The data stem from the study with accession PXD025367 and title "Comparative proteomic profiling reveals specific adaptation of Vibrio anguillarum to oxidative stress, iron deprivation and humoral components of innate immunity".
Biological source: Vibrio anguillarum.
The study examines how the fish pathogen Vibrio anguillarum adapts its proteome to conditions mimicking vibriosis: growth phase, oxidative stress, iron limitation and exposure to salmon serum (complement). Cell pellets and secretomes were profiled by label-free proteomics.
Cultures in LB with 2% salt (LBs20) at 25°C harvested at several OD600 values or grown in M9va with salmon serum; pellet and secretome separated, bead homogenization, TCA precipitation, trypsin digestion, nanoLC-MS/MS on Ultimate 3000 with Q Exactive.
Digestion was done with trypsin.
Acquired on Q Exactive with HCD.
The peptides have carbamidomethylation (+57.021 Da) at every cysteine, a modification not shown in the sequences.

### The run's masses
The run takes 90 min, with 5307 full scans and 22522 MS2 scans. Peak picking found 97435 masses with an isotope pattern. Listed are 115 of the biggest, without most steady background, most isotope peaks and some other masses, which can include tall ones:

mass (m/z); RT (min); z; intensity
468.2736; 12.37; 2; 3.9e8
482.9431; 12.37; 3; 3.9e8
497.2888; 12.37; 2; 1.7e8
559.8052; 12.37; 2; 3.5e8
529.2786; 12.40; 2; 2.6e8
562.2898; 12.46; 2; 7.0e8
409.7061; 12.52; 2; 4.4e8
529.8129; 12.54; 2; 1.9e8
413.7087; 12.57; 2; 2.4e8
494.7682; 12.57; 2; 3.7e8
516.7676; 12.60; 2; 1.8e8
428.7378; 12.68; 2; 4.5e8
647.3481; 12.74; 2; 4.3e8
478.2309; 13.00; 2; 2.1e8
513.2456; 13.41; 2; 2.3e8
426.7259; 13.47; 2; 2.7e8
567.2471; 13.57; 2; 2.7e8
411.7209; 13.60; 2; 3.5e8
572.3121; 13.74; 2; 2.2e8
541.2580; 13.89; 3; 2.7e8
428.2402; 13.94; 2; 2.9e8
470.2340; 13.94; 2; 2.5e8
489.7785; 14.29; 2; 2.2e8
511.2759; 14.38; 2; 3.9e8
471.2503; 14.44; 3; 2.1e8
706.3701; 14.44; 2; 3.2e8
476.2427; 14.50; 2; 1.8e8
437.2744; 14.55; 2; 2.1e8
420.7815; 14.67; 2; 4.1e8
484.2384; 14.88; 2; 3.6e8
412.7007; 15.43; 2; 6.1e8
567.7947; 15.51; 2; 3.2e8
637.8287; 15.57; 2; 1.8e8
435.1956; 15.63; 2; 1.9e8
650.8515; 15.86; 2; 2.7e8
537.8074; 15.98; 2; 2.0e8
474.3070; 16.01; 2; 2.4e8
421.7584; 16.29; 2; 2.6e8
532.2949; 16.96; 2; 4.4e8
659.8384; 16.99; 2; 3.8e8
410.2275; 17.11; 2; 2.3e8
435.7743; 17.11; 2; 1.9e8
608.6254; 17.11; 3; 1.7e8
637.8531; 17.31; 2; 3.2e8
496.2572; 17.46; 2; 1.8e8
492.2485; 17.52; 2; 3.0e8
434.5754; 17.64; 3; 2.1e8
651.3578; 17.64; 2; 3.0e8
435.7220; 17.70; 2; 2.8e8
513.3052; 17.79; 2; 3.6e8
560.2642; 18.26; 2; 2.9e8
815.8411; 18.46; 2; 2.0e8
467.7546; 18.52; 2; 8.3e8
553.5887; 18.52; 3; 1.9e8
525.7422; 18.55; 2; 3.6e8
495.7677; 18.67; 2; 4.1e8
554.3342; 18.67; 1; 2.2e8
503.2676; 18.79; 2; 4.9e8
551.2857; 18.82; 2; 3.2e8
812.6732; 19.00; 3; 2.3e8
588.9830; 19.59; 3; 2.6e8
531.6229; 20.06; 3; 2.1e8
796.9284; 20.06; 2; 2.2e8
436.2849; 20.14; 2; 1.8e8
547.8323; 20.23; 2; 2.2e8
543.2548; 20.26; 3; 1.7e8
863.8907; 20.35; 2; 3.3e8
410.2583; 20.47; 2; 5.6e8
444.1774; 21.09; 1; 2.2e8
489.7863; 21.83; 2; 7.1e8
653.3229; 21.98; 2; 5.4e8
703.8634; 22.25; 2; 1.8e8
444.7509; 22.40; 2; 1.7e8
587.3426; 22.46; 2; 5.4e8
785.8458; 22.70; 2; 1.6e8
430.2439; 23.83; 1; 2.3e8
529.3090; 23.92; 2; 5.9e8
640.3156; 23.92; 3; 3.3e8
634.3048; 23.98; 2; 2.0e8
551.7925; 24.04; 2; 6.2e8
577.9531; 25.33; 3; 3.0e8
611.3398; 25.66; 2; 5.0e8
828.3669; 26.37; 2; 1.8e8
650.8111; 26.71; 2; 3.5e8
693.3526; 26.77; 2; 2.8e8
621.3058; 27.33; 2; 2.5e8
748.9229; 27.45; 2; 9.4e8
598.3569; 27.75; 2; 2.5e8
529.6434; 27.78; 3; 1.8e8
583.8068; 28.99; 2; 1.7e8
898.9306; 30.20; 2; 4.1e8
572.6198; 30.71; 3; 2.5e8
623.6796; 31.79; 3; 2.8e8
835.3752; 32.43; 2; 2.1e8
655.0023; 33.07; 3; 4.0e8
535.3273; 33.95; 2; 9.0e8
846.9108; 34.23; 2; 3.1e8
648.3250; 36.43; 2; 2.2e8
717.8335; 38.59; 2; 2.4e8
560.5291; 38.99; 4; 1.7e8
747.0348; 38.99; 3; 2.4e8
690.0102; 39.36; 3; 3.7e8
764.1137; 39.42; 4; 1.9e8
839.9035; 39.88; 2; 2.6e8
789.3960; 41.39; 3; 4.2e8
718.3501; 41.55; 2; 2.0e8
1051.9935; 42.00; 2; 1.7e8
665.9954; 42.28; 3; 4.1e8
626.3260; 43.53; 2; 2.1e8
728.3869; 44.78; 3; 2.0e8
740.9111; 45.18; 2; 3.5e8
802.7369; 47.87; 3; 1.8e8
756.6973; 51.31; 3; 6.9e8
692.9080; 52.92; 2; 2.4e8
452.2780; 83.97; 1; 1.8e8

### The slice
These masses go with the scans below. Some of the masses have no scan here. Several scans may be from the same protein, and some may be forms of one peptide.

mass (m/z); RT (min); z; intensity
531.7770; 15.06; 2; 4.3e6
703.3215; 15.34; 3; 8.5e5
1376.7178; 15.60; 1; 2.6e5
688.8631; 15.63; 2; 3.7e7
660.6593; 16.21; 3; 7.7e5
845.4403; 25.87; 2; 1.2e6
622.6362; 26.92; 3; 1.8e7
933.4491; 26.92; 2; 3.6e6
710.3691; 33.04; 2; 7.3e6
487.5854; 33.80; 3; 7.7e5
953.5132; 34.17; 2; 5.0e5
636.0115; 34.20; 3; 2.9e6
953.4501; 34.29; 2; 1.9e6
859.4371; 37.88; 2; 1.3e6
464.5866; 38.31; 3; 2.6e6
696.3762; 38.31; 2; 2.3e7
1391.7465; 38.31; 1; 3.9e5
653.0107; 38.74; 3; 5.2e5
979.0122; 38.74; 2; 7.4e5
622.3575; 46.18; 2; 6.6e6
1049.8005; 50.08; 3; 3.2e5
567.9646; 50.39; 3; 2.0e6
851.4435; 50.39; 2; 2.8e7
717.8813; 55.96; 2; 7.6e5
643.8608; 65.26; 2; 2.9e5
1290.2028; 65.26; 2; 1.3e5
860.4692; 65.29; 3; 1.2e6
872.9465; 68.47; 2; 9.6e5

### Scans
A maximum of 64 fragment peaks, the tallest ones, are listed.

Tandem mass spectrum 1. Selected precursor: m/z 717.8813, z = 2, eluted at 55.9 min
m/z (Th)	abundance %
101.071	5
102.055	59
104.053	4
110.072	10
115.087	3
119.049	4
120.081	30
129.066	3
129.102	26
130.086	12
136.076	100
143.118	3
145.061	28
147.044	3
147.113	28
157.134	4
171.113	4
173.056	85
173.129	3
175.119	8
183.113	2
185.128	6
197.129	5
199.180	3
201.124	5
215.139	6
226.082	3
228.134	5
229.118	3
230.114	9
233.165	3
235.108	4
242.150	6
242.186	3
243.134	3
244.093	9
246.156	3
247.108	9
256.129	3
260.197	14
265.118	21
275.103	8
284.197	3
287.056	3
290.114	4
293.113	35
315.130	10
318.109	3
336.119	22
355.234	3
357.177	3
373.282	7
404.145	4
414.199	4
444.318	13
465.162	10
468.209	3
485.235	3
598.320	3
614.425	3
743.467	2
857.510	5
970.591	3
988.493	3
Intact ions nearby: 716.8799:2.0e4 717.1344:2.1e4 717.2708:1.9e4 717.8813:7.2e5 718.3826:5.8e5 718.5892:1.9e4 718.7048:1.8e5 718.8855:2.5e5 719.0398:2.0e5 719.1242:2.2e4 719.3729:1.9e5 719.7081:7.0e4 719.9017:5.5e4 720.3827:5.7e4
Labelled peaks: [(102.055, "immonium E"), (129.102, "y1-H2O"), (130.086, "y1-NH3"), (136.076, "immonium Y"), (143.118, "int AV-CO"), (145.061, "a1"), (147.113, "y1"), (157.134, "int AL-CO"), (171.113, "int AV"), (173.056, "b1"), (185.128, "int AL"), (215.139, "int EI-CO"), (226.082, "int NE-H2O"), (228.134, "int IN"), (242.150, "int AVA"), (242.186, "y2-H2O"), (243.134, "int EI"), (244.093, "int NE"), (260.197, "y2"), (265.118, "int YE-CO"), (275.103, "int YE-H2O"), (284.197, "int VAL"), (293.113, "int YE"), (315.130, "int NEA"), (318.109, "b2-H2O"), (336.119, "b2"), (355.234, "int AVAL"), (357.177, "int EIN"), (373.282, "y3"), (414.199, "int NEAV"), (444.318, "y4"), (465.162, "b3"), (614.425, "y6"), (743.467, "y7"), (857.510, "y8"), (970.591, "y9")]
Leading candidate: [Carbamyl]-EYEINEAVALLK
How sure: 0.90
From: Large ribosomal subunit protein uL1 (rplA, A0A191W0Z2)

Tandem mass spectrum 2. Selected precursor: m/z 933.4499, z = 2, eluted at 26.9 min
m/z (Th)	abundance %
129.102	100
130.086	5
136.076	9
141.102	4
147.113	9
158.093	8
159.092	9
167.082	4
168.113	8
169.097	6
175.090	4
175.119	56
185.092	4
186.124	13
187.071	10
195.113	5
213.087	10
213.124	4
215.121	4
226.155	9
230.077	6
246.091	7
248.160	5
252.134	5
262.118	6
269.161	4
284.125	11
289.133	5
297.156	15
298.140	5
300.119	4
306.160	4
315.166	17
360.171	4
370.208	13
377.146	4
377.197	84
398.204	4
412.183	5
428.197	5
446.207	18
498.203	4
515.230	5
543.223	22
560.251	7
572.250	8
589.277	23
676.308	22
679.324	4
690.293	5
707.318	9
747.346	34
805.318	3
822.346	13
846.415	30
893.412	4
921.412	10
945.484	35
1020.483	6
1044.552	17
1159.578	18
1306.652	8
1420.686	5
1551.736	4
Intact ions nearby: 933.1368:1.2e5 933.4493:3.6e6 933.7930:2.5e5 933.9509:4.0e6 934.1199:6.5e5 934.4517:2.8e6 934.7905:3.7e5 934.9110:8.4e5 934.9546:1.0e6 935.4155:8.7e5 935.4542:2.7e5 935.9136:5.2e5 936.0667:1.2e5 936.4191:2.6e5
Labelled peaks: [(158.093, "y1-NH3"), (167.082, "int SP-H2O"), (168.113, "b2-H2O"), (169.097, "b2-NH3"), (175.119, "y1"), (185.092, "int SP"), (186.124, "b2"), (187.071, "int GE"), (213.087, "int PD"), (246.091, "int MN"), (262.118, "int NF"), (284.125, "int PDA"), (289.133, "y2-NH3"), (297.156, "b3-H2O"), (298.140, "b3-NH3"), (300.119, "int SPD"), (306.160, "y2"), (315.166, "b3"), (360.171, "y3-NH3"), (377.146, "int NFD"), (377.197, "y3"), (428.197, "b4-H2O"), (446.207, "b4"), (543.223, "b5-NH3"), (560.251, "b5"), (572.250, "y5-NH3"), (589.277, "y5"), (676.308, "y6"), (679.324, "b13-NH3++"), (690.293, "b6-NH3"), (707.318, "b6"), (747.346, "y7"), (805.318, "b7-NH3"), (822.346, "b7"), (846.415, "y8"), (921.412, "b8"), (945.484, "y9"), (1020.483, "b9"), (1044.552, "y10"), (1159.578, "y11"), (1306.652, "y12"), (1420.686, "y13"), (1551.736, "y14")]
Leading candidate: KGEMNFDVVVASPDAMR
How sure: 0.99
From: Large ribosomal subunit protein uL1 (rplA, A0A191W0Z2)

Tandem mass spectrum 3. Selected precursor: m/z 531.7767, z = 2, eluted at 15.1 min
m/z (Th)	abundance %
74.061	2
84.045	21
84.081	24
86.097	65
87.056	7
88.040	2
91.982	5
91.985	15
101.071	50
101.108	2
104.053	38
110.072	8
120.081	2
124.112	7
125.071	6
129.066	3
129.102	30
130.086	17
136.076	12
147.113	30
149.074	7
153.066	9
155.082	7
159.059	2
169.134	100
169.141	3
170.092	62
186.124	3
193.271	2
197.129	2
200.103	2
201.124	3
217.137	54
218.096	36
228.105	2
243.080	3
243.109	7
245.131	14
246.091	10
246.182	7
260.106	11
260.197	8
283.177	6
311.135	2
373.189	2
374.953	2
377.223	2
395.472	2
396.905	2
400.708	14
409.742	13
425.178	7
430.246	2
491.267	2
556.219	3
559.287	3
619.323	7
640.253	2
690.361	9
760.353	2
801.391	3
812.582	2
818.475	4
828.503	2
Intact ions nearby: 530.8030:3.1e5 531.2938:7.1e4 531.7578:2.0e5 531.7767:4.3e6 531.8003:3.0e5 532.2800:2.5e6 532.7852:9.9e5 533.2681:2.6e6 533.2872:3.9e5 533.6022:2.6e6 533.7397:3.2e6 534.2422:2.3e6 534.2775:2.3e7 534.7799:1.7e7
Labelled peaks: [(84.045, "immonium Q-NH3"), (84.081, "immonium K-NH3"), (86.097, "immonium L/I"), (87.056, "immonium N"), (101.071, "immonium Q"), (101.108, "immonium K"), (104.053, "immonium M"), (129.102, "y1-H2O"), (130.086, "y1-NH3"), (147.113, "y1"), (200.103, "int AGA"), (217.137, "a2"), (243.109, "int GAN"), (245.131, "b2"), (246.182, "y2"), (373.189, "b3"), (377.223, "y3"), (491.267, "y4"), (619.323, "y6"), (690.361, "y7"), (801.391, "y8-NH3")]
Leading candidate: LMQAGANMVK
How sure: 0.99
From: 3-methyl-2-oxobutanoate hydroxymethyltransferase (panB, A0A191W1K3)

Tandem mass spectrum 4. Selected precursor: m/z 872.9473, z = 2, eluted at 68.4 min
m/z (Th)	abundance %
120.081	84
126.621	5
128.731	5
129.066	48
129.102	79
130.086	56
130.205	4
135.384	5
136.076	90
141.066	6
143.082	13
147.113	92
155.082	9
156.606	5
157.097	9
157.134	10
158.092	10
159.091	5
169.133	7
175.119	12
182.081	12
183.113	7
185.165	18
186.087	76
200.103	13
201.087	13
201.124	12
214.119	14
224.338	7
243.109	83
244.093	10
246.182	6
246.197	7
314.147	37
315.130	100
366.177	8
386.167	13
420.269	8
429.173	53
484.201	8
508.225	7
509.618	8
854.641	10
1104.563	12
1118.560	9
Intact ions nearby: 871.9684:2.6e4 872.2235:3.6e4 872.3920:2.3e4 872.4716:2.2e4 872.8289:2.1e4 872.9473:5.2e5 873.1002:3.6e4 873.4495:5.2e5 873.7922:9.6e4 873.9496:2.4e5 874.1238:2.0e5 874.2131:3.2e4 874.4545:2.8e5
Labelled peaks: [(129.102, "y1-H2O"), (130.086, "y1-NH3"), (147.113, "y1"), (158.092, "a2"), (186.087, "b2"), (200.103, "int AGA"), (243.109, "b3"), (244.093, "int GAD"), (246.182, "y2"), (314.147, "b4"), (315.130, "int AGAD"), (429.173, "b5"), (1104.563, "y10")]
Leading candidate: [Carbamyl]-AAGADLVGMEDLAELVK
How sure: 0.40
From: Large ribosomal subunit protein uL1 (rplA, A0A191W0Z2), if the peptide is right

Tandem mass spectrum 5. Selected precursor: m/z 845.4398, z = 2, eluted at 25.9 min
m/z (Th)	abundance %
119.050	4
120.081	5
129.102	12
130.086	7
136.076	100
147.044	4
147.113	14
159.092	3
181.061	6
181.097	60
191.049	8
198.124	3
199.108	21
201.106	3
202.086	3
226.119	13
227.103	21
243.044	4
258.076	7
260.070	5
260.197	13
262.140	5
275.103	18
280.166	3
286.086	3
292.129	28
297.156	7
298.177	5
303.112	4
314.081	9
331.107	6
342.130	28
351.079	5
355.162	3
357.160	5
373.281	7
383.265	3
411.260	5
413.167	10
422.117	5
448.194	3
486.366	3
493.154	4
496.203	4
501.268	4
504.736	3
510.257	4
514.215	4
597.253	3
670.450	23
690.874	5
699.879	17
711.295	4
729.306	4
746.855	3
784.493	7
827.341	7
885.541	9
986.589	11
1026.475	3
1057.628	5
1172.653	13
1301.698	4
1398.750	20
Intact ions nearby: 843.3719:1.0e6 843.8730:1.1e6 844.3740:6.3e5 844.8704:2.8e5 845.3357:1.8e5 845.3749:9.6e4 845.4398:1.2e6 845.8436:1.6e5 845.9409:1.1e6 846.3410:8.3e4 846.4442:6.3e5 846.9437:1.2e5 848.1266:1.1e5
Labelled peaks: [(129.102, "y1-H2O"), (130.086, "y1-NH3"), (136.076, "immonium Y"), (147.113, "y1"), (198.124, "int QP-CO"), (199.108, "int PE-CO"), (226.119, "int QP"), (227.103, "int PE"), (260.197, "y2"), (275.103, "b2-NH3"), (280.166, "int PSL-H2O"), (292.129, "b2"), (298.177, "int PSL"), (342.130, "int PED"), (355.162, "int QPE"), (373.281, "y3"), (411.260, "int PSLI"), (413.167, "int PEDA"), (486.366, "y4"), (514.215, "int PEDAT"), (670.450, "y6"), (690.874, "y13-H2O++"), (699.879, "y13++"), (784.493, "y7"), (885.541, "y8"), (986.589, "y9"), (1057.628, "y10"), (1172.653, "y11"), (1301.698, "y12"), (1398.750, "y13")]
Leading candidate: YQPEDATTNPSLILK
How sure: 0.99
From: Transaldolase (tal, A0AAW4BE60)

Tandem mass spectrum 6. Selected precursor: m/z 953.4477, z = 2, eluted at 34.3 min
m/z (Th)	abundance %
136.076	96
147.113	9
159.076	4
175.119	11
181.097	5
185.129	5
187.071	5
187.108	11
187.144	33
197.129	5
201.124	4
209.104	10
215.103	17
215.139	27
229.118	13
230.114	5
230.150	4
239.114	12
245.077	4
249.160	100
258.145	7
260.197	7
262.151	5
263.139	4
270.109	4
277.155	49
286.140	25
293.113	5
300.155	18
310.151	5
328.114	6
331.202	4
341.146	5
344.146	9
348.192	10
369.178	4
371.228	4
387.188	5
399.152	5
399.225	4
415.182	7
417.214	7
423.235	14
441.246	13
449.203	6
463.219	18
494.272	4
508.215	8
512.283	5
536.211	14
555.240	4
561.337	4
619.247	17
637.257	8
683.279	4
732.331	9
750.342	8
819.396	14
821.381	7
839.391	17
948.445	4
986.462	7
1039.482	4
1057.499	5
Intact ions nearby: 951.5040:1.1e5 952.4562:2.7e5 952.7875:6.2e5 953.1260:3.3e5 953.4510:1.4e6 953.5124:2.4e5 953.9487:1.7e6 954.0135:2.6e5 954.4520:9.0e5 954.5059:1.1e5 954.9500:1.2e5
Labelled peaks: [(136.076, "immonium Y"), (159.076, "int SA"), (185.129, "y2-H2O"), (187.071, "int AD"), (187.108, "int DV-CO"), (187.144, "int TI-CO"), (197.129, "int TI-H2O"), (201.124, "int VE-CO"), (209.104, "int AH"), (215.103, "int DV"), (215.139, "int TI"), (229.118, "int VE"), (230.114, "int SAA"), (239.114, "int HT"), (249.160, "a2"), (277.155, "b2"), (286.140, "int ADV"), (300.155, "int IAD"), (310.151, "int AHT"), (328.114, "int PDD"), (344.146, "int DVE"), (348.192, "b3"), (387.188, "int VESA"), (399.152, "int PDDA"), (399.225, "int IADV"), (415.182, "int ADVE"), (423.235, "y4-H2O"), (441.246, "y4"), (463.219, "b4"), (494.272, "y5-H2O"), (512.283, "y5"), (536.211, "int PDDAH"), (637.257, "int PDDAHT"), (821.381, "y8-H2O"), (839.391, "y8"), (986.462, "y9"), (1039.482, "y10-H2O"), (1057.499, "y10")]
Leading candidate: YIADVESAAFPDDAHTIA
How sure: 0.90
From: 3-methyl-2-oxobutanoate hydroxymethyltransferase (panB, A0A191W1K3)

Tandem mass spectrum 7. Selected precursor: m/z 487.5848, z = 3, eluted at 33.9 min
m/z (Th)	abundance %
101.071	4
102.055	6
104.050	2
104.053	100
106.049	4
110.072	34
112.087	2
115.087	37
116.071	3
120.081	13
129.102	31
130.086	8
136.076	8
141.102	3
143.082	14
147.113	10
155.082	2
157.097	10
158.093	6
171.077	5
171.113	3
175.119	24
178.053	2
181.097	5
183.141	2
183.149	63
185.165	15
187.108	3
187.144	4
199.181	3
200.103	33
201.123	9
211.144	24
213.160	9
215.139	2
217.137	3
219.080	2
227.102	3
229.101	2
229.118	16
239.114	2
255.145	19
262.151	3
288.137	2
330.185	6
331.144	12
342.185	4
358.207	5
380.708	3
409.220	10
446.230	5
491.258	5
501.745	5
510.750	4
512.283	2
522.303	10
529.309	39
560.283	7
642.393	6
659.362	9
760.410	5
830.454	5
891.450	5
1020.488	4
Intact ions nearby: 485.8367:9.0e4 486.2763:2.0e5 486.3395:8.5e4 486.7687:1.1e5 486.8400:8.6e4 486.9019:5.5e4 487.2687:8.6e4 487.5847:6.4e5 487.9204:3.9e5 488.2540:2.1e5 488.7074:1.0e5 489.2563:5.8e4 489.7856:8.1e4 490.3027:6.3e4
Labelled peaks: [(102.055, "immonium E"), (104.053, "immonium M"), (110.072, "immonium H"), (112.087, "immonium R-NH3"), (120.081, "immonium F"), (158.093, "y1-NH3"), (175.119, "y1"), (229.101, "b2"), (262.151, "y2"), (330.185, "y5++"), (342.185, "b3"), (380.708, "y6++"), (409.220, "y3"), (446.230, "y7++"), (501.745, "y8-H2O++"), (510.750, "y8++"), (522.303, "y4"), (560.283, "y9++"), (659.362, "y5"), (760.410, "y6"), (891.450, "y7"), (1020.488, "y8")]
Leading candidate: MPIVEMTHLFSR
How sure: 0.99
From: Histidine--tRNA ligase (hisS, A0A289GAC9)

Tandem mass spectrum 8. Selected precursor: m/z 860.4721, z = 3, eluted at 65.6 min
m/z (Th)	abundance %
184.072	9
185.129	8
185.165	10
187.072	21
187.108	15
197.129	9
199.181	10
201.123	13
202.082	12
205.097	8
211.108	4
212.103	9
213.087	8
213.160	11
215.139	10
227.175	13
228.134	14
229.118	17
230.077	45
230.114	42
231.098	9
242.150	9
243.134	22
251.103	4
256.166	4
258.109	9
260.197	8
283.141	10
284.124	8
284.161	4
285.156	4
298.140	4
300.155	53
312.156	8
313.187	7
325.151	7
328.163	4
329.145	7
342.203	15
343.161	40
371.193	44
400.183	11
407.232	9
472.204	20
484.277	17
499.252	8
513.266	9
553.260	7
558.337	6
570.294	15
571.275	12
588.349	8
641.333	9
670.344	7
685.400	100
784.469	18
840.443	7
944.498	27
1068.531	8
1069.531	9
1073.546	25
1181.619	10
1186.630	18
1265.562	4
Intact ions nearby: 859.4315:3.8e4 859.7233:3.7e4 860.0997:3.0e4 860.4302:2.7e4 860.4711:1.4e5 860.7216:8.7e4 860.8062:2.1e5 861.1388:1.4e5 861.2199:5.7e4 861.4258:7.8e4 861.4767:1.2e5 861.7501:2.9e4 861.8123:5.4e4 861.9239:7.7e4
Labelled peaks: [(187.072, "b2"), (256.166, "int ALA"), (258.109, "int EAG"), (300.155, "b3"), (313.187, "int ALQ"), (328.163, "int AGAQ"), (329.145, "int QEA"), (371.193, "b4"), (484.277, "b5"), (588.349, "y6"), (685.400, "y7"), (784.469, "y8"), (944.498, "y9"), (1068.531, "b11"), (1069.531, "b11 iso1"), (1073.546, "y10"), (1181.619, "b12"), (1186.630, "y11")]
Leading candidate: DALALQEAGAQIVLLECVPASLAAR
How sure: 0.99
From: 3-methyl-2-oxobutanoate hydroxymethyltransferase (panB, A0A191W1K3)

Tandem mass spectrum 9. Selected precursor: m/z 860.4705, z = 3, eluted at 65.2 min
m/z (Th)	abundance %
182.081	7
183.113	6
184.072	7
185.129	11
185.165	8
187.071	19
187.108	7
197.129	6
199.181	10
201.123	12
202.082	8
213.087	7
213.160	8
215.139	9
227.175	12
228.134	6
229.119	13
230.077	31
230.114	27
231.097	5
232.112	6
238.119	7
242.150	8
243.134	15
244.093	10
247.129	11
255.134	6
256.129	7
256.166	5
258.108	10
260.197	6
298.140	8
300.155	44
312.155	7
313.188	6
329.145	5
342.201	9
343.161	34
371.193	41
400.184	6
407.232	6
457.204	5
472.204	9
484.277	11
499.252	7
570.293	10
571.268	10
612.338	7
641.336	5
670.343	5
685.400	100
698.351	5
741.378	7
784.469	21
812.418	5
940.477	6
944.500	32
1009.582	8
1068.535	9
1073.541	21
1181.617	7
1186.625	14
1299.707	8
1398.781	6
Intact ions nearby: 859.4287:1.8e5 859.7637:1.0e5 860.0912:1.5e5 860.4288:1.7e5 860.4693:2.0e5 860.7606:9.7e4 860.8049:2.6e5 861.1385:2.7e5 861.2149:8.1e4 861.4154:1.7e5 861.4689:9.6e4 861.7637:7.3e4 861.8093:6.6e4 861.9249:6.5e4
The same precursor as scan 8 and at about the same time. Shared peaks include that scan's b5, b11, b12, y7, y8, y9, y10 and y11.
Labelled peaks: [(183.113, "int SL-H2O"), (185.129, "int AL"), (185.165, "int IV-CO"), (187.071, "b2"), (197.129, "int VP"), (199.181, "int LL-CO"), (201.123, "int SL"), (213.160, "int IV"), (215.139, "int LE-CO"), (227.175, "int LL"), (230.114, "int QE-CO"), (238.119, "int PAS-H2O"), (242.150, "int LQ"), (243.134, "int LE"), (256.129, "int PAS"), (256.166, "int ALA"), (258.108, "int QE"), (300.155, "b3"), (313.188, "int ALQ"), (329.145, "int QEA"), (371.193, "b4"), (484.277, "b5"), (612.338, "b6"), (685.400, "y7"), (741.378, "b7"), (784.469, "y8"), (812.418, "b8"), (940.477, "b10"), (944.500, "y9"), (1068.535, "b11"), (1073.541, "y10"), (1181.617, "b12"), (1186.625, "y11"), (1299.707, "y12"), (1398.781, "y13")]
Leading candidate: DALALQEAGAQIVLLECVPASLAAR
How sure: 0.99
From: 3-methyl-2-oxobutanoate hydroxymethyltransferase (panB, A0A191W1K3)

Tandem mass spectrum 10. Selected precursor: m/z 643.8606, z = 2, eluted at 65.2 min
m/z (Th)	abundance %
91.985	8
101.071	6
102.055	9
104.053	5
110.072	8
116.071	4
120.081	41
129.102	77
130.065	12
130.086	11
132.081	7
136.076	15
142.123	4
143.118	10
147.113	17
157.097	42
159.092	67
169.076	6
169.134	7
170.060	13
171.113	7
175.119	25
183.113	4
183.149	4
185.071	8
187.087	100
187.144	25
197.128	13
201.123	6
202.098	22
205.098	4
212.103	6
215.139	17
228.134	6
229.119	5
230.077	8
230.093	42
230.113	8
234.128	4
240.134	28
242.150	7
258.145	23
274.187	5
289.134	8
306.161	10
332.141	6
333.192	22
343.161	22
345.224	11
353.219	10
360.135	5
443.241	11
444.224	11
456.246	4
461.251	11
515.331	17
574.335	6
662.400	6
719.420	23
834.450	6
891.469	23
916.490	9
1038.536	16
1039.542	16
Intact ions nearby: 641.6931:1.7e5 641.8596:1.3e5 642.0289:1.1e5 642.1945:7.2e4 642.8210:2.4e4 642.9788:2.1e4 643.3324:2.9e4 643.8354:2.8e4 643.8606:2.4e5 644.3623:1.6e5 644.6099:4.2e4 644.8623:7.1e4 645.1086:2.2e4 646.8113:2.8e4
Labelled peaks: [(101.071, "immonium Q"), (129.102, "a1"), (130.086, "y1-NH3"), (147.113, "y1"), (157.097, "b1"), (159.092, "immonium W"), (240.134, "b2-H2O"), (258.145, "b2"), (333.192, "y2"), (343.161, "int IND"), (353.219, "b3-H2O"), (443.241, "y3-H2O"), (444.224, "y3-NH3"), (456.246, "int INDL"), (461.251, "y3"), (574.335, "y4"), (916.490, "y7")]
Leading candidate: [Carbamyl]-ITINDLIQWK
How sure: 0.90
From: 3-methyl-2-oxobutanoate hydroxymethyltransferase (panB, A0A191W1K3)

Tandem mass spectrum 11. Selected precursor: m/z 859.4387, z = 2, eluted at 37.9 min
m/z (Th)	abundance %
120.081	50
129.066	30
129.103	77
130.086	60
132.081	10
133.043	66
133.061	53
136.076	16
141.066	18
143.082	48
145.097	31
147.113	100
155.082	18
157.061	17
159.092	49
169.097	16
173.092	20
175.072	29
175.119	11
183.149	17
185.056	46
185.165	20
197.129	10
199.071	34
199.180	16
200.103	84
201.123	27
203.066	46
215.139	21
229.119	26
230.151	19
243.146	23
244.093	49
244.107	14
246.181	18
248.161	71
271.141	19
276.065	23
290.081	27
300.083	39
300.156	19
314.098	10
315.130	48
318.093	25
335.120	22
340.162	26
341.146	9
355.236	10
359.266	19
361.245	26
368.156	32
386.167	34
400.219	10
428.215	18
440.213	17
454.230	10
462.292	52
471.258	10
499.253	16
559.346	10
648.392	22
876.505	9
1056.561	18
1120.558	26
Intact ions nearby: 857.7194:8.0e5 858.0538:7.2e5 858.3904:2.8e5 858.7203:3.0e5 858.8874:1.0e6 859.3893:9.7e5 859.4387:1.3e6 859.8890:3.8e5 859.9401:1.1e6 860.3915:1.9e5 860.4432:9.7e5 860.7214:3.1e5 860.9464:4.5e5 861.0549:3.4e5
Labelled peaks: [(129.103, "y1-H2O"), (130.086, "y1-NH3"), (143.082, "b2"), (147.113, "y1"), (200.103, "b3"), (243.146, "a4"), (244.093, "int GAD"), (246.181, "y2"), (271.141, "b4"), (300.156, "int ADL"), (315.130, "int AGAD"), (359.266, "y3"), (368.156, "b5-H2O"), (386.167, "b5"), (471.258, "a6"), (499.253, "b6"), (559.346, "y5"), (1056.561, "y10-CH4SO"), (1120.558, "y10")]
Leading candidate: AAGADLVGM[Oxidation]EDLAELVK
How sure: 0.99
From: Large ribosomal subunit protein uL1 (rplA, A0A191W0Z2)
Probably co-isolated: DSDCESFDLSVTLTK (2+), giving b2 203.066, y2 248.161, b3 318.093, y3 361.245, y4 462.292, y6 648.392, y8 876.505

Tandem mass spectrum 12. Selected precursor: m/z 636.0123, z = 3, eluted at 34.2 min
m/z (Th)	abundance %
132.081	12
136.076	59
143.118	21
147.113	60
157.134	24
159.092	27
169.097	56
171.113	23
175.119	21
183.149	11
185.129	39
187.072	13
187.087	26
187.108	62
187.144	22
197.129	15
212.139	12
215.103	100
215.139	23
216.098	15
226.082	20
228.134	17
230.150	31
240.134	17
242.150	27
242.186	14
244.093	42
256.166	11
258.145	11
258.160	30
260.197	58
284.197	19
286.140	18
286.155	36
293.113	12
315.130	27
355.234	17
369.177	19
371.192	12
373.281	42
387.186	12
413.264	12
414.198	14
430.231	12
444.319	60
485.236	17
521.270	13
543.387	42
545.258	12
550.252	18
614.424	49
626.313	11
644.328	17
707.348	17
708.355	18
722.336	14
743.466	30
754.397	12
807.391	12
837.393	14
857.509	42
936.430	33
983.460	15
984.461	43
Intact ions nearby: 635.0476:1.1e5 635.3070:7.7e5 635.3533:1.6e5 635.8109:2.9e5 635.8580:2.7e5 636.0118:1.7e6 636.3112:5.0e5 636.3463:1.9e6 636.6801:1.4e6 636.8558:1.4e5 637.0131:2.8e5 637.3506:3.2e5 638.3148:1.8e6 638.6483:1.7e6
Compared with scan 1, the neutral mass is about 471.27 Da heavier. The peaks in common include that scan's y1, y2, y3, y4, y6, y7 and y8. Shifted by that mass: scan 1's b1 to 644.328 (b6 here), b2 to 807.391 (b7 here), b3 to 936.430 (b8 here).
Labelled peaks: [(136.076, "immonium Y"), (143.118, "int AV-CO"), (147.113, "y1"), (157.134, "int AL-CO"), (171.113, "int AV"), (185.129, "int AL"), (187.072, "int DA"), (187.108, "a2"), (187.144, "y3++"), (212.139, "int TK-H2O"), (215.103, "b2"), (216.098, "int NE-CO"), (226.082, "int NE-H2O"), (228.134, "int IN"), (230.150, "int TK"), (242.150, "int AVA"), (242.186, "y2-H2O"), (244.093, "int NE"), (258.145, "b5++"), (260.197, "y2"), (284.197, "int VAL"), (286.140, "b3"), (293.113, "int EY"), (315.130, "int NEA"), (355.234, "int AVAL"), (369.177, "b4-H2O"), (371.192, "int EAVA"), (373.281, "y3"), (387.186, "b4"), (414.198, "int NEAV"), (430.231, "int ATKE"), (444.319, "y4"), (543.387, "y5"), (550.252, "int KEYE"), (614.424, "y6"), (626.313, "b6-H2O"), (644.328, "b6"), (743.466, "y7"), (807.391, "b7"), (857.509, "y8"), (936.430, "b8")]
Leading candidate: VDATKEYEINEAVALLK
How sure: 0.99
From: Large ribosomal subunit protein uL1 (rplA, A0A191W0Z2)

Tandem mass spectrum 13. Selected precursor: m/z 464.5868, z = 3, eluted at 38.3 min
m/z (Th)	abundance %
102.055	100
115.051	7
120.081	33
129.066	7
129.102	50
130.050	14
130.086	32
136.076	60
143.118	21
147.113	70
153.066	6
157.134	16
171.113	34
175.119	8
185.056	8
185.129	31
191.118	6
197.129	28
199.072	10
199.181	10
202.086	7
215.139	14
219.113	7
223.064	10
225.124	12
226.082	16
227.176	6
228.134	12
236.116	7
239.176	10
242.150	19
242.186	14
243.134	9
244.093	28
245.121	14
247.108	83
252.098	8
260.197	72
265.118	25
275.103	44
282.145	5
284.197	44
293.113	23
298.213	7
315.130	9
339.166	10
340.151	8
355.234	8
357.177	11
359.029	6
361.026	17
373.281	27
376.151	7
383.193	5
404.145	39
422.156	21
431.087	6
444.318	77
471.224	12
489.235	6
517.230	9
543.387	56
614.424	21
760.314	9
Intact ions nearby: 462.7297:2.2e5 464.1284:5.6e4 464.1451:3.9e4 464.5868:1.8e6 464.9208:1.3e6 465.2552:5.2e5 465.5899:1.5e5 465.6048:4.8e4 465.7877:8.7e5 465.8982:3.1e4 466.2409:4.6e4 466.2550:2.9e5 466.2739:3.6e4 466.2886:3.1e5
Compared with scan 1, this peptide measures about 43.01 Da lighter. Recurring here: that scan's y1, y2, y3, y4 and y6. Moved by the same mass: scan 1's b2 to 293.113, b3 to 422.156.
Labelled peaks: [(102.055, "a1"), (129.102, "y1-H2O"), (130.086, "y1-NH3"), (136.076, "immonium Y"), (143.118, "int AV-CO"), (147.113, "y1"), (157.134, "int AL-CO"), (171.113, "int AV"), (185.129, "int AL"), (199.181, "int LL-CO"), (215.139, "int EI-CO"), (225.124, "int EI-H2O"), (226.082, "int NE-H2O"), (227.176, "int LL"), (228.134, "int IN"), (242.150, "int AVA"), (242.186, "y2-H2O"), (243.134, "int EI"), (244.093, "int NE"), (260.197, "y2"), (265.118, "a2"), (275.103, "b2-H2O"), (284.197, "int VAL"), (293.113, "b2"), (298.213, "int ALL"), (315.130, "int NEA"), (339.166, "int EIN-H2O"), (355.234, "int AVAL"), (357.177, "int EIN"), (373.281, "y3"), (404.145, "b3-H2O"), (422.156, "b3"), (444.318, "y4"), (517.230, "b4-H2O"), (543.387, "y5"), (614.424, "y6"), (760.314, "b6-H2O")]
Leading candidate: EYEINEAVALLK
How sure: 0.99
From: Large ribosomal subunit protein uL1 (rplA, A0A191W0Z2)

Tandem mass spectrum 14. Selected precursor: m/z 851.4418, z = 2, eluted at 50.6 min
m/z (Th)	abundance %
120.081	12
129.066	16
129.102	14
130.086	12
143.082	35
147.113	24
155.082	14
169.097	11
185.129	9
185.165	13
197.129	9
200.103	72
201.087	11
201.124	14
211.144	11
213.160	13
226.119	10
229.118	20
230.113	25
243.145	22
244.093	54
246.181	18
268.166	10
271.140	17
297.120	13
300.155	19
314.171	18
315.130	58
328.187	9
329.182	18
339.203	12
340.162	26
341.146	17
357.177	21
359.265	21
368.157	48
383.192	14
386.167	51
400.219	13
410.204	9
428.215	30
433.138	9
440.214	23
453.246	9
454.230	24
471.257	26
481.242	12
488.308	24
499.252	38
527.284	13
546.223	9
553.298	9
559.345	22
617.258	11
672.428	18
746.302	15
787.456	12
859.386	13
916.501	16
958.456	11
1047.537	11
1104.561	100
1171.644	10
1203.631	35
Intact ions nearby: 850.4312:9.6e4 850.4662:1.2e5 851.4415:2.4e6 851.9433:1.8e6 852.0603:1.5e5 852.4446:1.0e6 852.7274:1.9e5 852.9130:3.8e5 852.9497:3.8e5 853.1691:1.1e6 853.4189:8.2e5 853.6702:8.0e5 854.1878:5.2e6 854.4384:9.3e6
Against scan 11, this peptide measures about 15.99 Da lighter. The peaks in common include that scan's b3, b4, b5, b6, y1, y2, y3 and y5. Moved by the same mass: that scan's y10 to 1104.561.
Labelled peaks: [(129.066, "int AG"), (129.102, "y1-H2O"), (130.086, "y1-NH3"), (143.082, "b2"), (147.113, "y1"), (185.129, "int LA"), (185.165, "int LV-CO"), (200.103, "b3"), (201.087, "int AE"), (201.124, "int DL-CO"), (213.160, "int LV"), (229.118, "int DL"), (243.145, "a4"), (244.093, "int GAD"), (246.181, "y2"), (271.140, "b4"), (300.155, "int ADL"), (314.171, "int LAE"), (315.130, "int AGAD"), (328.187, "int DLV"), (357.177, "int GADL"), (359.265, "y3"), (368.157, "b5-H2O"), (386.167, "b5"), (433.138, "int GMED"), (471.257, "a6"), (481.242, "b6-H2O"), (488.308, "y4"), (499.252, "b6"), (559.345, "y5"), (672.428, "y6"), (787.456, "y7"), (916.501, "y8"), (1047.537, "y9"), (1104.561, "y10"), (1203.631, "y11")]
Leading candidate: AAGADLVGMEDLAELVK
How sure: 0.99
From: Large ribosomal subunit protein uL1 (rplA, A0A191W0Z2)

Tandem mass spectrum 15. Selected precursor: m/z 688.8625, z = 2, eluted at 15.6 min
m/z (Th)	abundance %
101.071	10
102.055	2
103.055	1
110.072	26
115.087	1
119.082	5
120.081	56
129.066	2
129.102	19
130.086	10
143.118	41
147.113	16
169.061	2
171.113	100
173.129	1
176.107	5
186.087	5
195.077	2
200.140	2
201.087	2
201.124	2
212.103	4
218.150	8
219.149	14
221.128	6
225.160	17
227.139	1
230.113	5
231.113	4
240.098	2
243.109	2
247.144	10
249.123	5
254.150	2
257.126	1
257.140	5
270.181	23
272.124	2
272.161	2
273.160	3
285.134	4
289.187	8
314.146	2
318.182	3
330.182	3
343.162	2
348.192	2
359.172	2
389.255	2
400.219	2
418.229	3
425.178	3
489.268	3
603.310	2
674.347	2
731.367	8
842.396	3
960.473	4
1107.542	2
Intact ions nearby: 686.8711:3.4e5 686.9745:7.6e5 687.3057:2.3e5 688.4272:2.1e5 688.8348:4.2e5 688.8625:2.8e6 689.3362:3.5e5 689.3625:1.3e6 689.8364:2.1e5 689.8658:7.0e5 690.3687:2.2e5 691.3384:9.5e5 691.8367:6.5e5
Labelled peaks: [(101.071, "immonium Q"), (102.055, "immonium E"), (120.081, "immonium F"), (129.066, "int GA"), (129.102, "y1-H2O"), (130.086, "y1-NH3"), (143.118, "a2"), (147.113, "y1"), (171.113, "b2"), (186.087, "int QG"), (200.140, "y2-H2O"), (201.087, "int AE"), (201.124, "y2-NH3"), (212.103, "int TQ-H2O"), (218.150, "y2"), (219.149, "int VF-CO"), (221.128, "int FT-CO"), (230.113, "int TQ"), (231.113, "int FT-H2O"), (243.109, "int GAN"), (247.144, "int VF"), (249.123, "int FT"), (257.126, "int QGA"), (270.181, "b3"), (272.124, "int AEA"), (272.161, "y3-NH3"), (289.187, "y3"), (314.146, "int GANA"), (318.182, "int AVF"), (330.182, "int VFT-H2O"), (343.162, "int AEAA"), (348.192, "int VFT"), (400.219, "y4-H2O"), (418.229, "y4"), (489.268, "y5"), (603.310, "y6"), (674.347, "y7"), (731.367, "y8"), (842.396, "y9-NH3"), (960.473, "y10"), (1107.542, "y11")]
Leading candidate: VAVFTQGANAEAAK
How sure: 0.99
From: Large ribosomal subunit protein uL1 (rplA, A0A191W0Z2)

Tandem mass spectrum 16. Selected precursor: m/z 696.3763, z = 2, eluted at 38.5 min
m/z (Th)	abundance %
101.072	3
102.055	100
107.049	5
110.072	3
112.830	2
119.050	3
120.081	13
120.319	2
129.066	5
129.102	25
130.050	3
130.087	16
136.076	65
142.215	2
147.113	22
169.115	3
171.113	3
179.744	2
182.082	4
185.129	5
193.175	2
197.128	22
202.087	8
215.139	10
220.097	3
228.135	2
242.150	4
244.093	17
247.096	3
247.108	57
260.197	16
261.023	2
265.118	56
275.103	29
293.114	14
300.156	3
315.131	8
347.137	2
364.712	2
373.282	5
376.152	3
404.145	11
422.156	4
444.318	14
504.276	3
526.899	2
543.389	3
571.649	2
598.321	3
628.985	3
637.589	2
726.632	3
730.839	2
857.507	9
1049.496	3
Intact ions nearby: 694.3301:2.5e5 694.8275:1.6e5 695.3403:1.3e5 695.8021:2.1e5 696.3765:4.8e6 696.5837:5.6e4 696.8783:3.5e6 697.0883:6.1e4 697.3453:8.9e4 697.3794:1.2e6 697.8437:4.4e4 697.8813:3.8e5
The same neutral mass as scan 13, in a different charge state and at about the same time. Recurring here: that scan's b2, b3, y1, y2, y3, y4 and y5.
Labelled peaks: [(102.055, "a1"), (129.102, "y1-H2O"), (130.087, "y1-NH3"), (136.076, "immonium Y"), (147.113, "y1"), (171.113, "int AV"), (185.129, "int AL"), (228.135, "int IN"), (242.150, "int AVA"), (244.093, "int NE"), (260.197, "y2"), (265.118, "a2"), (275.103, "b2-H2O"), (293.114, "b2"), (300.156, "int EAV"), (315.131, "int NEA"), (373.282, "y3"), (404.145, "b3-H2O"), (422.156, "b3"), (444.318, "y4"), (543.389, "y5"), (857.507, "y8")]
Leading candidate: EYEINEAVALLK
How sure: 0.99
From: Large ribosomal subunit protein uL1 (rplA, A0A191W0Z2)

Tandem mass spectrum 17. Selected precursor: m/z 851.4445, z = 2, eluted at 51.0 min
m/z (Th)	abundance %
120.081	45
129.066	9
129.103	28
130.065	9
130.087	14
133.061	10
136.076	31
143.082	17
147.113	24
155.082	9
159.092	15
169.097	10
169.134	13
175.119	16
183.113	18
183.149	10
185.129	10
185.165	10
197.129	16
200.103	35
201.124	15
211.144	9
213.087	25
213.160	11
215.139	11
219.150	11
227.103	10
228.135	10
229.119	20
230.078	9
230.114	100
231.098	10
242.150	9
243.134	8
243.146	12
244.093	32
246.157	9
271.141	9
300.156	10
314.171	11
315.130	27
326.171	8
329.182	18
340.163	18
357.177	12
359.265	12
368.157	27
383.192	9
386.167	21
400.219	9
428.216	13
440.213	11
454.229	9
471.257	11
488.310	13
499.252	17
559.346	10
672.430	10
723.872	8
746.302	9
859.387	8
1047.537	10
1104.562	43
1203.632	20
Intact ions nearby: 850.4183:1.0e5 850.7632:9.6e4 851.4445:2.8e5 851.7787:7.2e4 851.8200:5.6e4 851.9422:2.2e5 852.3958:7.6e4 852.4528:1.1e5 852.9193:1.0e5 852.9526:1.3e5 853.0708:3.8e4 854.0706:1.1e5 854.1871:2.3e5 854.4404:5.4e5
The same precursor as scan 14 and at about the same time. Shared peaks include that scan's y1, y3, y4, y5, y6, y9, y10 and y11.
Labelled peaks: [(129.103, "y1-H2O"), (130.087, "y1-NH3"), (143.082, "b2"), (147.113, "y1"), (200.103, "b3"), (243.146, "a4"), (244.093, "int GAD"), (271.141, "b4"), (300.156, "int ADL"), (314.171, "int LAE"), (315.130, "int AGAD"), (357.177, "int GADL"), (359.265, "y3"), (368.157, "b5-H2O"), (386.167, "b5"), (471.257, "a6"), (488.310, "y4"), (499.252, "b6"), (559.346, "y5"), (672.430, "y6"), (1047.537, "y9"), (1104.562, "y10"), (1203.632, "y11")]
Leading candidate: AAGADLVGMEDLAELVK
How sure: 0.99
From: Large ribosomal subunit protein uL1 (rplA, A0A191W0Z2)

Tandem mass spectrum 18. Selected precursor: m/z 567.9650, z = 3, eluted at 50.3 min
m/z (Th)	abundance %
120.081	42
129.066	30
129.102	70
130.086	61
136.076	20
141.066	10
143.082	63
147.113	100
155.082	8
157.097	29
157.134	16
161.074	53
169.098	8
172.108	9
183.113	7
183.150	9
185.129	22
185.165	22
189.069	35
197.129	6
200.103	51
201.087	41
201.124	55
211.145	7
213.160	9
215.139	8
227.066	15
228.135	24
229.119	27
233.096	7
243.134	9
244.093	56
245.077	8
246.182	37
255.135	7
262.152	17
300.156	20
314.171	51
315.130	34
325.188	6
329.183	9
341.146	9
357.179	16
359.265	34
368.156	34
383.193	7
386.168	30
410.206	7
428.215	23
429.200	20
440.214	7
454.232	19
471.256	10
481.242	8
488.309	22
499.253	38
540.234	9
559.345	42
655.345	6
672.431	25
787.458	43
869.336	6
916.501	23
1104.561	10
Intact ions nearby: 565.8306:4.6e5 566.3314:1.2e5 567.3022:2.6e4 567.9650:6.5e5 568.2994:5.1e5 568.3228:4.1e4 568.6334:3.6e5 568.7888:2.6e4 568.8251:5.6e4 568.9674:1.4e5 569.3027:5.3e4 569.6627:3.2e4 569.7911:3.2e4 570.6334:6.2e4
Same neutral mass as scan 17, at another charge. The peaks in common include that scan's b5, b6, y1, y3, y4, y5, y6 and y10.
Labelled peaks: [(129.066, "int AG"), (129.102, "y1-H2O"), (130.086, "y1-NH3"), (143.082, "b2"), (147.113, "y1"), (157.097, "int VG"), (157.134, "int LA-CO"), (161.074, "int GM-CO"), (172.108, "a3"), (185.129, "int LA"), (185.165, "int LV-CO"), (189.069, "int GM"), (200.103, "b3"), (201.087, "int AE"), (201.124, "int DL-CO"), (213.160, "int LV"), (215.139, "int EL-CO"), (227.066, "int ED-H2O"), (229.119, "int DL"), (243.134, "int EL"), (244.093, "int GAD"), (245.077, "int ED"), (246.182, "y2"), (300.156, "int ADL"), (314.171, "int LAE"), (315.130, "int AGAD"), (357.179, "int GADL"), (359.265, "y3"), (368.156, "b5-H2O"), (386.168, "b5"), (429.200, "int EDLA"), (471.256, "a6"), (481.242, "b6-H2O"), (488.309, "y4"), (499.253, "b6"), (559.345, "y5"), (655.345, "b8"), (672.431, "y6"), (787.458, "y7"), (916.501, "y8"), (1104.561, "y10")]
Leading candidate: AAGADLVGMEDLAELVK
How sure: 0.99
From: Large ribosomal subunit protein uL1 (rplA, A0A191W0Z2)

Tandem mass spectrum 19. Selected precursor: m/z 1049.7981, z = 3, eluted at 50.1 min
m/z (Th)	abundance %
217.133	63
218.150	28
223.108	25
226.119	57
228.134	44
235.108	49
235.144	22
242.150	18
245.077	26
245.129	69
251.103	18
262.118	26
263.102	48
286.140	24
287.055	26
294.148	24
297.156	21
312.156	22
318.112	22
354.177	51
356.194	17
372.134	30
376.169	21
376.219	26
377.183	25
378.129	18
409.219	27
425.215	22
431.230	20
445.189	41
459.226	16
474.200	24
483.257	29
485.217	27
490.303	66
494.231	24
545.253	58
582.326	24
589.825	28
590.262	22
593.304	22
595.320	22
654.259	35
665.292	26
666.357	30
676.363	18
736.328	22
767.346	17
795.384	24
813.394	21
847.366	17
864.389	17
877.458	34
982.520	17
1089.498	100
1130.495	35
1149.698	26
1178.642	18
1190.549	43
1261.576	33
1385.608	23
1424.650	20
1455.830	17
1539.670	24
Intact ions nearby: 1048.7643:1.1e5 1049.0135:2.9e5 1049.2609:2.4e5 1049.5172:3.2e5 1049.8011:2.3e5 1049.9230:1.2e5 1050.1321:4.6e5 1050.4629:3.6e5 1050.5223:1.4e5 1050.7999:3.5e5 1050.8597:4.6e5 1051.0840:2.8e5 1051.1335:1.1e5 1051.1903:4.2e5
Labelled peaks: [(218.150, "y2"), (318.112, "int MAD"), (354.177, "int PQQ"), (372.134, "int PNC"), (376.169, "int MPF"), (376.219, "y4"), (425.215, "int PQQA"), (485.217, "int PNCL"), (545.253, "y10++"), (665.292, "y6"), (736.328, "y7"), (795.384, "b8-H2O"), (813.394, "b8"), (847.366, "y8-NH3"), (864.389, "y8"), (1089.498, "y10"), (1130.495, "b11"), (1190.549, "y11"), (1261.576, "y12"), (1424.650, "y13")]
Leading candidate: AGSPNCLLMADMPFMSYATPQQACESAAK
How sure: 0.90
From: 3-methyl-2-oxobutanoate hydroxymethyltransferase (panB, A0A191W1K3)

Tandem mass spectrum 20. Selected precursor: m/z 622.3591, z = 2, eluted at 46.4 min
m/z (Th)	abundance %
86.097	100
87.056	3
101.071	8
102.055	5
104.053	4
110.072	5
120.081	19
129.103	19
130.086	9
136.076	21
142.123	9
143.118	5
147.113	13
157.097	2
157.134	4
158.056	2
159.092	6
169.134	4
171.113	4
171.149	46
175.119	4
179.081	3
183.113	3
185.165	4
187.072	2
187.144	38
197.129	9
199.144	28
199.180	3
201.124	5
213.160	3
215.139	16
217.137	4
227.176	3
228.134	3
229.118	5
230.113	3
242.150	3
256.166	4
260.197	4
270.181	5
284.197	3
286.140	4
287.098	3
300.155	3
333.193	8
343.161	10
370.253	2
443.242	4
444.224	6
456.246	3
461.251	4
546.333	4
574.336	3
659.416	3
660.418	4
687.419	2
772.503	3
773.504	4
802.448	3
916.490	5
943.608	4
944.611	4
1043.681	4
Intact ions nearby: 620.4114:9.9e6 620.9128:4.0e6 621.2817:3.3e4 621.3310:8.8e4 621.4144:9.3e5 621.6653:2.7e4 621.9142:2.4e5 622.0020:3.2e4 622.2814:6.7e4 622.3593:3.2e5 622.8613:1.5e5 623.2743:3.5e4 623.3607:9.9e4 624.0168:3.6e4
Against scan 10, this peptide measures about 43.00 Da lighter. The peaks in common include that scan's y1, y2, y3, y4 and y7. Moved by the same mass: scan 10's b2 to 215.139.
Labelled peaks: [(86.097, "immonium L/I"), (87.056, "immonium N"), (101.071, "immonium Q"), (129.103, "y1-H2O"), (130.086, "y1-NH3"), (147.113, "y1"), (159.092, "immonium W"), (187.144, "a2"), (197.129, "b2-H2O"), (199.180, "int LI-CO"), (201.124, "int DL-CO"), (215.139, "b2"), (227.176, "int LI"), (228.134, "int IN"), (229.118, "int DL"), (242.150, "int IQ"), (333.193, "y2"), (343.161, "int IND"), (443.242, "y3-H2O"), (444.224, "y3-NH3"), (456.246, "int INDL"), (461.251, "y3"), (574.336, "y4"), (687.419, "y5"), (802.448, "y6"), (916.490, "y7")]
Leading candidate: ITINDLIQWK
How sure: 0.99
From: 3-methyl-2-oxobutanoate hydroxymethyltransferase (panB, A0A191W1K3)

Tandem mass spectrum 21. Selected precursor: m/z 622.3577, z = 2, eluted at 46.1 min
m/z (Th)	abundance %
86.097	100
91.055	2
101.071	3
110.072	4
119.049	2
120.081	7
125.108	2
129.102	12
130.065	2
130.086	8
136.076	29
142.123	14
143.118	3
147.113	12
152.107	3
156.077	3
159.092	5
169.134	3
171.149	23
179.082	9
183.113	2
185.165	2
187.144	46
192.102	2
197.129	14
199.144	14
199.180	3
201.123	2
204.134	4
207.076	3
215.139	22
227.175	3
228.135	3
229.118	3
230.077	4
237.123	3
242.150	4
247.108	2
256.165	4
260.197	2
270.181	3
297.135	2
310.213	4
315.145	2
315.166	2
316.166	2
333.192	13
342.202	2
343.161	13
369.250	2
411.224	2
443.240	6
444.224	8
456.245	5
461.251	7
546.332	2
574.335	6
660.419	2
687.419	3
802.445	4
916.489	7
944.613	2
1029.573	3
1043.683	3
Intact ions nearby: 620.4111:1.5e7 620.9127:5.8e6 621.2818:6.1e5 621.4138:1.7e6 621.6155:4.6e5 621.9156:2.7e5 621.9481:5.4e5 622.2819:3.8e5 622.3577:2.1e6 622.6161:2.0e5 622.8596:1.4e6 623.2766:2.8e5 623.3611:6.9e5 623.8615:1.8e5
The same precursor as scan 20 and at about the same time. Shared peaks include that scan's b2, y1, y2, y3, y4, y5, y6 and y7.
Labelled peaks: [(86.097, "immonium L/I"), (101.071, "immonium Q"), (129.102, "y1-H2O"), (130.086, "y1-NH3"), (147.113, "y1"), (159.092, "immonium W"), (187.144, "a2"), (197.129, "b2-H2O"), (199.180, "int LI-CO"), (201.123, "int DL-CO"), (215.139, "b2"), (227.175, "int LI"), (228.135, "int IN"), (229.118, "int DL"), (230.077, "int ND"), (242.150, "int IQ"), (310.213, "b3-H2O"), (315.145, "int QW"), (316.166, "y2-NH3"), (333.192, "y2"), (342.202, "int DLI"), (343.161, "int IND"), (443.240, "y3-H2O"), (444.224, "y3-NH3"), (456.245, "int INDL"), (461.251, "y3"), (574.335, "y4"), (687.419, "y5"), (802.445, "y6"), (916.489, "y7"), (1029.573, "y8")]
Leading candidate: ITINDLIQWK
How sure: 0.99
From: 3-methyl-2-oxobutanoate hydroxymethyltransferase (panB, A0A191W1K3)

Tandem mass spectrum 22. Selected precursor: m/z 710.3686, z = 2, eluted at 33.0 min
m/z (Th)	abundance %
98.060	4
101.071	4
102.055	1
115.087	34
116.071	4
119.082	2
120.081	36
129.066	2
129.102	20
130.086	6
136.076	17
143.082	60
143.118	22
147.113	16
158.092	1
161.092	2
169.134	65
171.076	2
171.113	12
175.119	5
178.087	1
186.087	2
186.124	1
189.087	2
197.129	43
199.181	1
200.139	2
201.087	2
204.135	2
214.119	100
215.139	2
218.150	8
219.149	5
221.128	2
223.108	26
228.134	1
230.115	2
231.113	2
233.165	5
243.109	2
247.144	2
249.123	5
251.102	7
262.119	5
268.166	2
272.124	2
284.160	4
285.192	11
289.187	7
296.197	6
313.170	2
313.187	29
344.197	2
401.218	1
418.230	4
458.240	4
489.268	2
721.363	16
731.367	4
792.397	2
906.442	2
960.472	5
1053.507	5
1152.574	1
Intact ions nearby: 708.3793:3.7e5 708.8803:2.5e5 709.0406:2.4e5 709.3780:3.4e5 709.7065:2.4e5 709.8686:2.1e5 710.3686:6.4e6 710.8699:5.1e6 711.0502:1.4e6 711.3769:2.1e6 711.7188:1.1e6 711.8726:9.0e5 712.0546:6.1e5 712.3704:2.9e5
Against scan 15, the neutral mass is about 43.01 Da heavier. The peaks in common include that scan's y1, y2, y3, y4, y5, y8 and y10. Shifted by that mass: scan 15's b2 to 214.119, b3 to 313.187.
Labelled peaks: [(101.071, "immonium Q"), (102.055, "immonium E"), (115.087, "a1"), (120.081, "immonium F"), (129.066, "int GA"), (129.102, "y1-H2O"), (130.086, "y1-NH3"), (143.082, "b1"), (143.118, "int AV-CO"), (147.113, "y1"), (158.092, "int QG-CO"), (171.113, "int AV"), (186.087, "int QG"), (186.124, "a2"), (200.139, "y2-H2O"), (201.087, "int AE"), (214.119, "b2"), (218.150, "y2"), (219.149, "int VF-CO"), (221.128, "int FT-CO"), (230.115, "int TQ"), (231.113, "int FT-H2O"), (243.109, "int GAN"), (247.144, "int VF"), (249.123, "int FT"), (272.124, "int AEA"), (285.192, "a3"), (289.187, "y3"), (313.187, "b3"), (418.230, "y4"), (489.268, "y5"), (731.367, "y8"), (960.472, "y10")]
Leading candidate: [Carbamyl]-VAVFTQGANAEAAK
How sure: 0.90
From: Large ribosomal subunit protein uL1 (rplA, A0A191W0Z2)

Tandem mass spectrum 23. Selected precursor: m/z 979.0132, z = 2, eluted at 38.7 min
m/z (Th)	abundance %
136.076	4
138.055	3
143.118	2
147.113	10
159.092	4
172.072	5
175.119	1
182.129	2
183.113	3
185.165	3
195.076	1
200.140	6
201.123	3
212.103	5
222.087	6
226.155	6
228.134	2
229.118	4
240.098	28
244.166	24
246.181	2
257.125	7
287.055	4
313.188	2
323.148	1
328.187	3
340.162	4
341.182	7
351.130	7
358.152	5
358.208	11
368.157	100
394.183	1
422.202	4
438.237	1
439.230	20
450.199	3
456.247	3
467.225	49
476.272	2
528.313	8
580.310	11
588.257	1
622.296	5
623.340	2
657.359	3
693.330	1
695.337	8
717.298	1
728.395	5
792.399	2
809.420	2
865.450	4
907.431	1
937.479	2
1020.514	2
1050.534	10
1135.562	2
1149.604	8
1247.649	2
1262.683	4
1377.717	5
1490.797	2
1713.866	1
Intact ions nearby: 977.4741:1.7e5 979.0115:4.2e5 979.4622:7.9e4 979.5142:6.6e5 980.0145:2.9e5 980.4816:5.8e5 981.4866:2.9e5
Labelled peaks: [(147.113, "y1"), (200.140, "int QV-CO"), (201.123, "int LD-CO"), (212.103, "a2"), (222.087, "b2-H2O"), (226.155, "y2-H2O"), (228.134, "int QV"), (229.118, "int LD"), (240.098, "b2"), (244.166, "y2"), (257.125, "int QQ"), (323.148, "int ANH"), (328.187, "int VLD"), (340.162, "a3"), (341.182, "y3-NH3"), (351.130, "b3-NH3"), (358.208, "y3"), (368.157, "b3"), (394.183, "int ANHA"), (439.230, "a4"), (450.199, "b4-NH3"), (456.247, "int QVLD"), (467.225, "b4"), (528.313, "y5"), (580.310, "b5"), (623.340, "y12-NH3++"), (657.359, "y6"), (695.337, "b6"), (728.395, "y7"), (865.450, "y8"), (1050.534, "y10"), (1149.604, "y11"), (1262.683, "y12"), (1377.717, "y13"), (1490.797, "y14"), (1713.866, "b16")]
Leading candidate: [Gln->pyro-Glu]-QQQVLDIVANHAEGINPK
How sure: 0.99
From: MarR family transcriptional regulator (EAY07_14760, A0AAW4ADX3)

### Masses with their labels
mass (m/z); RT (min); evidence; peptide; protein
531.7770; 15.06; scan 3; LMQAGANMVK; panB
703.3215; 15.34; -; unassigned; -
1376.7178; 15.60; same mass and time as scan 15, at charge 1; VAVFTQGANAEAAK; rplA
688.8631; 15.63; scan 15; VAVFTQGANAEAAK; rplA
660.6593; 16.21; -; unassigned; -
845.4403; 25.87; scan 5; YQPEDATTNPSLILK; tal
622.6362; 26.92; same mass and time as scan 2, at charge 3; KGEMNFDVVVASPDAMR; rplA
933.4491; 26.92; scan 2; KGEMNFDVVVASPDAMR; rplA
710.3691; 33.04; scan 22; [Carbamyl]-VAVFTQGANAEAAK; rplA
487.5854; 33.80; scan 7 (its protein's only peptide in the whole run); MPIVEMTHLFSR; hisS (rests on one peptide)
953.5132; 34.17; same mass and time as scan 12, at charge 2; VDATKEYEINEAVALLK; rplA
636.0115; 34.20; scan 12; VDATKEYEINEAVALLK; rplA
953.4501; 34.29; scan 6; YIADVESAAFPDDAHTIA; panB
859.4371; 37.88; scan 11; AAGADLVGM[Oxidation]EDLAELVK; rplA
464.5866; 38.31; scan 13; EYEINEAVALLK; rplA
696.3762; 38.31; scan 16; EYEINEAVALLK; rplA
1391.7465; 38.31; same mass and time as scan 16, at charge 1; EYEINEAVALLK; rplA
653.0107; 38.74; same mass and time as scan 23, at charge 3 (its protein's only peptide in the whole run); [Gln->pyro-Glu]-QQQVLDIVANHAEGINPK; MarR family transcriptional regulator (A0AAW4ADX3) (rests on one peptide)
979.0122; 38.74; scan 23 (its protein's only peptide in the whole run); [Gln->pyro-Glu]-QQQVLDIVANHAEGINPK; MarR family transcriptional regulator (A0AAW4ADX3) (rests on one peptide)
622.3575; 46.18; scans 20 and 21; ITINDLIQWK; panB
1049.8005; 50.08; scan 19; AGSPNCLLMADMPFMSYATPQQACESAAK; panB
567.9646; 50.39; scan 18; AAGADLVGMEDLAELVK; rplA
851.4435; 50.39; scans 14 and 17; AAGADLVGMEDLAELVK; rplA
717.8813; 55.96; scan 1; [Carbamyl]-EYEINEAVALLK; rplA
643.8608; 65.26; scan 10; [Carbamyl]-ITINDLIQWK; panB
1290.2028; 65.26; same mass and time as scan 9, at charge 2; DALALQEAGAQIVLLECVPASLAAR; panB
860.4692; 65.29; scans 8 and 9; DALALQEAGAQIVLLECVPASLAAR; panB
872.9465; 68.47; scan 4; [Carbamyl]-AAGADLVGMEDLAELVK (only a guess); rplA, if the peptide is right

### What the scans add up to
- Scans 1, 2, 11, 12, 13, 14, 15, 16, 17, 18 and 22: 5 peptides of Large ribosomal subunit protein uL1 (rplA, A0A191W0Z2). These scans cover residues 15-31 and 75-122 of its 233 residues. Scan 4 may belong here too.
- Scans 3, 6, 8, 9, 10, 19, 20 and 21: 5 peptides of 3-methyl-2-oxobutanoate hydroxymethyltransferase (panB, A0A191W1K3). These scans cover residues 4-13, 74-112, 166-190 and 247-264 of its 264 residues.